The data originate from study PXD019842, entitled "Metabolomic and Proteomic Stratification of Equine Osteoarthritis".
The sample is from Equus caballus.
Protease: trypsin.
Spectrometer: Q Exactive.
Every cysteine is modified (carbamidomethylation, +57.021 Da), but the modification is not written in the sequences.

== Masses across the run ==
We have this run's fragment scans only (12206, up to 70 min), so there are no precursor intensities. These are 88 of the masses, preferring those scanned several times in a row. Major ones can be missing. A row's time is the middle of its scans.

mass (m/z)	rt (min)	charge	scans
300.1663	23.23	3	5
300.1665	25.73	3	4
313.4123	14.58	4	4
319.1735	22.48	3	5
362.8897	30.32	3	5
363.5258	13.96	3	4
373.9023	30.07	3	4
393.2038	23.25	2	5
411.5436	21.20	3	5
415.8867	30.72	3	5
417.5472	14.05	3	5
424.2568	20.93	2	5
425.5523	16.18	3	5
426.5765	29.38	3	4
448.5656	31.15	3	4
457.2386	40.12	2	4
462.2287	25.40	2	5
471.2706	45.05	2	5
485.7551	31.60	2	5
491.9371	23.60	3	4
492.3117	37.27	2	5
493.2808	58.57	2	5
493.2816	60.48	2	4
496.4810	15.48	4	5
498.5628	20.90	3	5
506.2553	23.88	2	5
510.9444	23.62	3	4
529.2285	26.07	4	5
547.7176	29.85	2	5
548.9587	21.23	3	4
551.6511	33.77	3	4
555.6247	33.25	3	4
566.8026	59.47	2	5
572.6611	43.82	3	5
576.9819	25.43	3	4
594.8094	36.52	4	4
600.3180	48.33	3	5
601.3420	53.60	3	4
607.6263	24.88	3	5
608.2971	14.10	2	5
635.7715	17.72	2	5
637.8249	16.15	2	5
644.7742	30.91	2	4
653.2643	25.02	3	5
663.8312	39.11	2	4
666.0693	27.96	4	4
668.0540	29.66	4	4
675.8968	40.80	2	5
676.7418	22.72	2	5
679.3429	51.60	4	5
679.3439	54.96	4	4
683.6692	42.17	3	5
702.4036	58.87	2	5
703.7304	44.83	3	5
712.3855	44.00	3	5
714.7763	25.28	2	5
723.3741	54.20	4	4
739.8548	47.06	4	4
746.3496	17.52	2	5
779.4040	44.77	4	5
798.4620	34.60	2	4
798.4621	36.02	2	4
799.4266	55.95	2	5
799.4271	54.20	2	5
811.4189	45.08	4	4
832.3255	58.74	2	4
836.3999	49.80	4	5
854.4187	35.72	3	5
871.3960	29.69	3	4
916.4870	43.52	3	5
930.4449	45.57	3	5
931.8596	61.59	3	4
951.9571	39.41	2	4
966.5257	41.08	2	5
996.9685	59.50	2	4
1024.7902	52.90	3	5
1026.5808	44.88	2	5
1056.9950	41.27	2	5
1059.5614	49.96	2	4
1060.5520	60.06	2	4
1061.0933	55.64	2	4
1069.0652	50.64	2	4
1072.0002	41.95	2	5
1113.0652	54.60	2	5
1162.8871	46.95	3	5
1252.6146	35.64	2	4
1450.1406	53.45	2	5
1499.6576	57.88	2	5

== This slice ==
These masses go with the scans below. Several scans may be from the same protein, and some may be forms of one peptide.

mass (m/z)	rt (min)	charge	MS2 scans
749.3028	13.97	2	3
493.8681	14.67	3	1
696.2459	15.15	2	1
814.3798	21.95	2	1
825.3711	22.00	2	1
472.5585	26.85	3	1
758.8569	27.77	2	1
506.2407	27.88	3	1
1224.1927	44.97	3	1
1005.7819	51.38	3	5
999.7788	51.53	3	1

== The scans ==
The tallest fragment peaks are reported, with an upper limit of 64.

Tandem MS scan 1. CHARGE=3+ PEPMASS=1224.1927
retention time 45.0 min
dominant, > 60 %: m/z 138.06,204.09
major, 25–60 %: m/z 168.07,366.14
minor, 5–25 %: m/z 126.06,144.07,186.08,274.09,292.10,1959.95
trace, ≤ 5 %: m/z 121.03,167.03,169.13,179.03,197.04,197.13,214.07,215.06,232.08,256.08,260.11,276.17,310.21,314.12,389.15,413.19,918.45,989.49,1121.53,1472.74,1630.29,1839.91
Fragment matches: none made
Interpretation: not identified

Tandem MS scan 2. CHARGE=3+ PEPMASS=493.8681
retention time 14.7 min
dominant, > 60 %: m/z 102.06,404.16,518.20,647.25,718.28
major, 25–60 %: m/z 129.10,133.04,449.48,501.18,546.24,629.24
Fragment matches: 404.16 y3 | 518.20 y4 | 647.25 y5 | 718.28 y6 | 546.24 b5 | 129.10 y1-H2O | 501.18 y4-NH3 | 629.24 y5-H2O | 102.06 immonium E | 133.04 immonium C(cam)
Interpretation: KCAADESAENCD[-18.0106]K
Confidence: weak
Protein: Albumin (ALB, P35747), if the peptide is right

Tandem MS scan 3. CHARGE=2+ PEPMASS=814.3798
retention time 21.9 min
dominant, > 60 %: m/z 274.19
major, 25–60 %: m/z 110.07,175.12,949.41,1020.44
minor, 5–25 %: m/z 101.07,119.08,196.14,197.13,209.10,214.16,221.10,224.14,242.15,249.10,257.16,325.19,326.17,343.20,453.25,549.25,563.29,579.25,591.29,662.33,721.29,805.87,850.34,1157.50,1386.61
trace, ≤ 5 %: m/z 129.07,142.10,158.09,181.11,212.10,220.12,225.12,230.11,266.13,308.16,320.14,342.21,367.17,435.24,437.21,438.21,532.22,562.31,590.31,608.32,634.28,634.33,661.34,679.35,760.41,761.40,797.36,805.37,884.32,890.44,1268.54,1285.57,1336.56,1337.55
Fragment matches: 175.12 y1 | 274.19 y2 | 549.25 y4 | 721.29 y6 | 850.34 y7 | 949.41 y8 | 1020.44 y9 | 1157.50 y10 | 579.25 y10^2+ | 1285.57 y11 | 1386.61 y12 | 242.15 b2 | 343.20 b3 | 608.32 b5 | 679.35 b6 | 158.09 y1-NH3 | 257.16 y2-NH3 | 532.22 y4-NH3 | 1268.54 y11-NH3 | 634.28 y11-H2O^2+ | 224.14 b2-H2O | 225.12 b2-NH3 | 325.19 b3-H2O | 326.17 b3-NH3 | 453.25 b4-H2O | 590.31 b5-H2O | 591.29 b5-NH3 | 661.34 b6-H2O | 662.33 b6-NH3 | 760.41 b7-H2O | 761.40 b7-NH3 | 890.44 b8-NH3 | 1336.56 b12-H2O | 1337.55 b12-NH3 | 101.07 a1 | 214.16 a2 | 805.37 precursor-H2O^2+ | 805.87 precursor-NH3^2+ | 181.11 HA-CO internal | 209.10 HA internal | 212.10 TQ-H2O internal | 230.11 TQ internal | 266.13 QH internal | 367.17 TQH internal | 437.21 HAVE internal | 438.21 TQHA internal | 110.07 immonium H
Interpretation: QLTQHAVEGDCDVR
Confidence: very strong
Protein: Alpha-2-HS-glycoprotein (AHSG, A0A5F5Q0V8)

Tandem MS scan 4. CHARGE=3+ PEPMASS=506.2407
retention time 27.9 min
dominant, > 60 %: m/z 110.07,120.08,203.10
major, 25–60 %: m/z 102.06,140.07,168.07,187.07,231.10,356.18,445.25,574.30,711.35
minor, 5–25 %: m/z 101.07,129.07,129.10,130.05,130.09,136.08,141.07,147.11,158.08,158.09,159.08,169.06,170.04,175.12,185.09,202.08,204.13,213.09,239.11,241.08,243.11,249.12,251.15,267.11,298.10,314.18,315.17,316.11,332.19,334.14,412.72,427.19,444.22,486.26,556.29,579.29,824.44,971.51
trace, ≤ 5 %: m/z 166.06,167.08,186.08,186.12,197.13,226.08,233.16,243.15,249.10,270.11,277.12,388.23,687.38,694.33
Fragment matches: 175.12 y1 | 388.23 y4 | 445.25 y5 | 574.30 y6 | 711.35 y7 | 356.18 y7^2+ | 824.44 y8 | 412.72 y8^2+ | 971.51 y9 | 486.26 y9^2+ | 579.29 y11^2+ | 231.10 b2 | 158.09 y1-NH3 | 314.18 y3-NH3 | 556.29 y6-H2O | 694.33 y7-NH3 | 213.09 b2-H2O | 203.10 a2 | 159.08 EG-CO internal | 169.06 EG-H2O internal | 187.07 EG internal | 239.11 HE-CO internal | 249.10 HE-H2O internal | 249.12 EF-CO internal | 251.15 LH internal | 267.11 HE internal | 277.12 EF internal | 298.10 EEG-H2O internal | 316.11 EEG internal | 334.14 GEF internal | 102.06 immonium E | 110.07 immonium H | 120.08 immonium F
Interpretation: TEEGEFLHEGGGVR
Confidence: very strong
Protein: Fibrinogen alpha chain (FGA, A0A3Q2HTG2)

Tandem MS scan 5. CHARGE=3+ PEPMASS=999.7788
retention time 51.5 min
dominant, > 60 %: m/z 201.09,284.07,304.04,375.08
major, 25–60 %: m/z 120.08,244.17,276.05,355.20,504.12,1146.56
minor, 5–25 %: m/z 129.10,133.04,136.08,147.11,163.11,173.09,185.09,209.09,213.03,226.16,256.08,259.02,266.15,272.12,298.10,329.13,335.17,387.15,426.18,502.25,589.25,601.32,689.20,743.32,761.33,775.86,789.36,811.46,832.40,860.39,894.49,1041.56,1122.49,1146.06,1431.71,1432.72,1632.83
Fragment matches: 147.11 y1 | 244.17 y2 | 502.25 y4 | 601.32 y5 | 811.46 y7 | 894.49 y8 | 1041.56 y9 | 1431.71 y12 | 1146.06 y20^2+ | 129.10 y1-H2O | 226.16 y2-H2O | 355.20 y3-H2O | 689.20 b6-H2O | 133.04 a1 | 266.15 PPA internal | 272.12 AEA internal | 329.13 PAC internal | 387.15 AEAD internal | 426.18 PPAC internal | 589.25 PPACY internal | 120.08 immonium F | 136.08 immonium Y | 1146.56 y20^2+ 13C | 1432.72 y12 13C
Interpretation: CCAEADPPACYATVFDQFT[-18.0106]PLVEEPK
Confidence: very weak
Protein: a variant or close relative of Albumin (ALB, P35747), if the peptide is right

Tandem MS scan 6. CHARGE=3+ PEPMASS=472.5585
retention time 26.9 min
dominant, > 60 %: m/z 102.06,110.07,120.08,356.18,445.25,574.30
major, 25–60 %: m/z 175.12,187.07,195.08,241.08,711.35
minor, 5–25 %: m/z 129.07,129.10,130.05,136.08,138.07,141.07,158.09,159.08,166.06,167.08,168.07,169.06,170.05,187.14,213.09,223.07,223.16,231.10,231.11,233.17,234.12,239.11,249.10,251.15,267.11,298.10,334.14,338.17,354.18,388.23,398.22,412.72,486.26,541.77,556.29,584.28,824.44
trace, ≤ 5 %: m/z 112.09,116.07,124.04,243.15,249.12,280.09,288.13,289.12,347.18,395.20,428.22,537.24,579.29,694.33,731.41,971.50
Relative to scan 4, the neutral mass is about 101.05 Da lighter. Recurring here: that scan's y6, y7, y7^2+, y8, y8^2+, y9, y9^2+ and y11^2+.
Fragment matches: 175.12 y1 | 388.23 y4 | 445.25 y5 | 574.30 y6 | 711.35 y7 | 356.18 y7^2+ | 824.44 y8 | 412.72 y8^2+ | 971.50 y9 | 486.26 y9^2+ | 579.29 y11^2+ | 158.09 y1-NH3 | 428.22 y5-NH3 | 556.29 y6-H2O | 694.33 y7-NH3 | 347.18 y7-H2O^2+ | 541.77 y10-H2O^2+ | 241.08 b2-H2O | 298.10 b3-H2O | 102.06 a1 | 231.10 a2 | 159.08 EG-CO internal | 169.06 EG-H2O internal | 187.07 EG internal | 223.16 LH-CO internal | 239.11 HE-CO internal | 249.10 HE-H2O internal | 251.15 LH internal | 267.11 HE internal | 334.14 GEF internal | 398.22 FLH internal | 110.07 immonium H | 112.09 immonium R-NH3 | 120.08 immonium F
Interpretation: EEGEFLHEGGGVR
Confidence: very strong
Protein: Fibrinogen alpha chain (FGA, A0A3Q2HTG2)

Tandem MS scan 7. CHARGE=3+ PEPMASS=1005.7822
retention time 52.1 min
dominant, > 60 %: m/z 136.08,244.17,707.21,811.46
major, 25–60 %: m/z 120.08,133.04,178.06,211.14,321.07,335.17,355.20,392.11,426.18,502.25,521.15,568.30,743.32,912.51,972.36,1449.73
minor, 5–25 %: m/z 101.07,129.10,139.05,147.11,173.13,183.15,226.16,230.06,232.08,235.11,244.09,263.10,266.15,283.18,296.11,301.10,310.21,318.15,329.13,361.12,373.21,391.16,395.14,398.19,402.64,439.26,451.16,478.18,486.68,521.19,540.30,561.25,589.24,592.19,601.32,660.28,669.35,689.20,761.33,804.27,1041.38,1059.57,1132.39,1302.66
Fragment matches: 147.11 y1 | 244.17 y2 | 373.21 y3 | 502.25 y4 | 601.32 y5 | 811.46 y7 | 912.51 y8 | 1059.57 y9 | 1302.66 y11 | 1449.73 y12 | 321.07 b2 | 392.11 b3 | 521.15 b4 | 592.19 b5 | 707.21 b6 | 804.27 b7 | 972.36 b9 | 1132.39 b10 | 129.10 y1-H2O | 226.16 y2-H2O | 355.20 y3-H2O | 689.20 b6-H2O | 133.04 a1 | 183.15 PL-CO internal | 211.14 PL internal | 232.08 CA internal | 235.11 YA internal | 244.09 DQ internal | 263.10 FD internal | 266.15 PPA internal | 310.21 PLV internal | 329.13 PAC internal | 361.12 CAE internal | 391.16 FDQ internal | 395.14 ACY internal | 426.18 PPAC internal | 439.26 PLVE internal | 568.30 PLVEE internal | 589.24 PPACY internal | 660.28 PPACYA internal | 101.07 immonium Q | 120.08 immonium F | 136.08 immonium Y
Interpretation: CCAEADPPACYATVFDQFTPLVEEPK
Confidence: very strong
Protein: a variant or close relative of Albumin (ALB, P35747)

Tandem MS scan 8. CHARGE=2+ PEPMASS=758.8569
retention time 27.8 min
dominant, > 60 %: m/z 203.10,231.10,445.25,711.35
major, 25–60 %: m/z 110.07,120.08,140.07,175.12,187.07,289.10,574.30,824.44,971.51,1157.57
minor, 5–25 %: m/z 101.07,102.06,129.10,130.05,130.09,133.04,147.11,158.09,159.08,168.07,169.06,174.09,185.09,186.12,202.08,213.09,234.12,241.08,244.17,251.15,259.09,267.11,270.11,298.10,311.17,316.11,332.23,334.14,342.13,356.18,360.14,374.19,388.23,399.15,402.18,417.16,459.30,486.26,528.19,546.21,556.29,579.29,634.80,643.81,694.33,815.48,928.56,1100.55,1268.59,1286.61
The same neutral mass as scan 4, at another charge and at about the same time. Shared peaks include scan 4's y5, y6, y7, y7^2+, y8, y9, y9^2+ and y11^2+.
Fragment matches: 175.12 y1 | 388.23 y4 | 445.25 y5 | 574.30 y6 | 711.35 y7 | 356.18 y7^2+ | 824.44 y8 | 971.51 y9 | 486.26 y9^2+ | 1100.55 y10 | 1157.57 y11 | 579.29 y11^2+ | 1286.61 y12 | 643.81 y12^2+ | 231.10 b2 | 360.14 b3 | 417.16 b4 | 546.21 b5 | 158.09 y1-NH3 | 556.29 y6-H2O | 694.33 y7-NH3 | 1268.59 y12-H2O | 634.80 y12-H2O^2+ | 213.09 b2-H2O | 342.13 b3-H2O | 399.15 b4-H2O | 528.19 b5-H2O | 203.10 a2 | 159.08 EG-CO internal | 169.06 EG-H2O internal | 187.07 EG internal | 241.08 EE-H2O internal | 251.15 LH internal | 259.09 EE internal | 267.11 HE internal | 298.10 EEG-H2O internal | 316.11 EEG internal | 334.14 GEF internal | 102.06 immonium E | 110.07 immonium H | 120.08 immonium F
Interpretation: TEEGEFLHEGGGVR
Confidence: very strong
Protein: Fibrinogen alpha chain (FGA, A0A3Q2HTG2)

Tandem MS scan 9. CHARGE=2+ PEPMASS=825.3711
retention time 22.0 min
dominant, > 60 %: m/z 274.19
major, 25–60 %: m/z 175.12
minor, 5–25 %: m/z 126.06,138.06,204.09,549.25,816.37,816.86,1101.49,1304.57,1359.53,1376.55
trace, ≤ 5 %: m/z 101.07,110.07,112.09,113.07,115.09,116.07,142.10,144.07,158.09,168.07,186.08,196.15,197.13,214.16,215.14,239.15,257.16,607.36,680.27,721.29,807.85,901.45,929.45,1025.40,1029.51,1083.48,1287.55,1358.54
Fragment matches: 175.12 y1 | 274.19 y2 | 549.25 y4 | 721.29 y6 | 929.45 b8 | 1101.49 b10 | 1376.55 b12 | 158.09 y1-NH3 | 257.16 y2-NH3 | 1025.40 y9-NH3 | 1083.48 b10-H2O | 1358.54 b12-H2O | 1359.53 b12-NH3 | 680.27 b12-NH3^2+ | 101.07 a1 | 214.16 a2 | 901.45 a8 | 816.37 precursor-H2O^2+ | 816.86 precursor-NH3^2+ | 197.13 LT-H2O internal | 215.14 LT internal | 110.07 immonium H | 112.09 immonium R-NH3
Interpretation: QLTQHAVEGDCDVR with a sodium ion in place of a proton (+21.982 Da); the site is not settled
Confidence: weak
Protein: Alpha-2-HS-glycoprotein (AHSG, A0A5F5Q0V8), if the peptide is right

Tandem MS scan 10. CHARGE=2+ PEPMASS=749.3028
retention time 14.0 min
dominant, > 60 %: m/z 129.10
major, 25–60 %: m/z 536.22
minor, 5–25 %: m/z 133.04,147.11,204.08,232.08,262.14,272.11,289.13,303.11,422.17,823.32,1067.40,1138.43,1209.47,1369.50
Fragment matches: 147.11 y1 | 262.14 y2 | 422.17 y3 | 536.22 y4 | 823.32 y7 | 1067.40 y9 | 1138.43 y10 | 1209.47 y11 | 1369.50 y12 | 289.13 b2 | 129.10 y1-H2O | 272.11 b2-NH3 | 204.08 CA-CO internal | 232.08 CA internal | 303.11 CAA internal | 133.04 immonium C(cam)
Interpretation: KCAADESAENCDK
Confidence: very strong
Protein: Albumin (ALB, P35747)

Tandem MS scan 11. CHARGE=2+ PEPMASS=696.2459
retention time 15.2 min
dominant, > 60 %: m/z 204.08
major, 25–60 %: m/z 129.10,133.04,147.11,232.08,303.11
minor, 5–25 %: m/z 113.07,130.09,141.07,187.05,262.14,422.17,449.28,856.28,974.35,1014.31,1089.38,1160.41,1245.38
Against scan 10, this peptide measures about 106.11 Da lighter. The peaks in common include that scan's y1, y2 and y3.
Fragment matches: 147.11 y1 | 262.14 y2 | 422.17 y3 | 974.35 y8 | 1089.38 y9 | 1160.41 y10 | 232.08 b2 | 303.11 b3 | 856.28 b8 | 1245.38 b11 | 129.10 y1-H2O | 130.09 y1-NH3 | 133.04 a1 | 204.08 a2
Interpretation: CAADESAENCDK, carrying a sodium ion in place of a proton (+21.982 Da) at an undetermined site
Confidence: strong
Protein: Albumin (ALB, P35747)

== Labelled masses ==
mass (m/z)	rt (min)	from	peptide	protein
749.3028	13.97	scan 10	KCAADESAENCDK	ALB
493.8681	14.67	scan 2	KCAADESAENCD[-18.0106]K (only a guess)	ALB, if the peptide is right
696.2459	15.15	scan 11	CAADESAENCDK, carrying a sodium ion in place of a proton (+21.982 Da) at an undetermined site	ALB
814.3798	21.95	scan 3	QLTQHAVEGDCDVR	AHSG
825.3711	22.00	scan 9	QLTQHAVEGDCDVR + a sodium ion in place of a proton (+21.982 Da) (site open) (only a guess)	AHSG, if the peptide is right
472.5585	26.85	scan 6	EEGEFLHEGGGVR	FGA
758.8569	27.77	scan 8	TEEGEFLHEGGGVR	FGA
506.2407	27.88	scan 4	TEEGEFLHEGGGVR	FGA
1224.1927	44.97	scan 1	unknown	-
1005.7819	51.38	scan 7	CCAEADPPACYATVFDQFTPLVEEPK	a variant or close relative of ALB
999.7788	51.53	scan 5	CCAEADPPACYATVFDQFT[-18.0106]PLVEEPK (only a guess)	a variant or close relative of ALB, if the peptide is right

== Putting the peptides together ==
- Scans 4, 6 and 8: 2 peptides of Fibrinogen alpha chain (FGA, A0A3Q2HTG2). These scans cover residues 19-32 of its 733 residues.
- Scans 7, 10 and 11: 3 peptides of Albumin (ALB, P35747) or of its close relatives. Scans 2 and 5 may belong here too.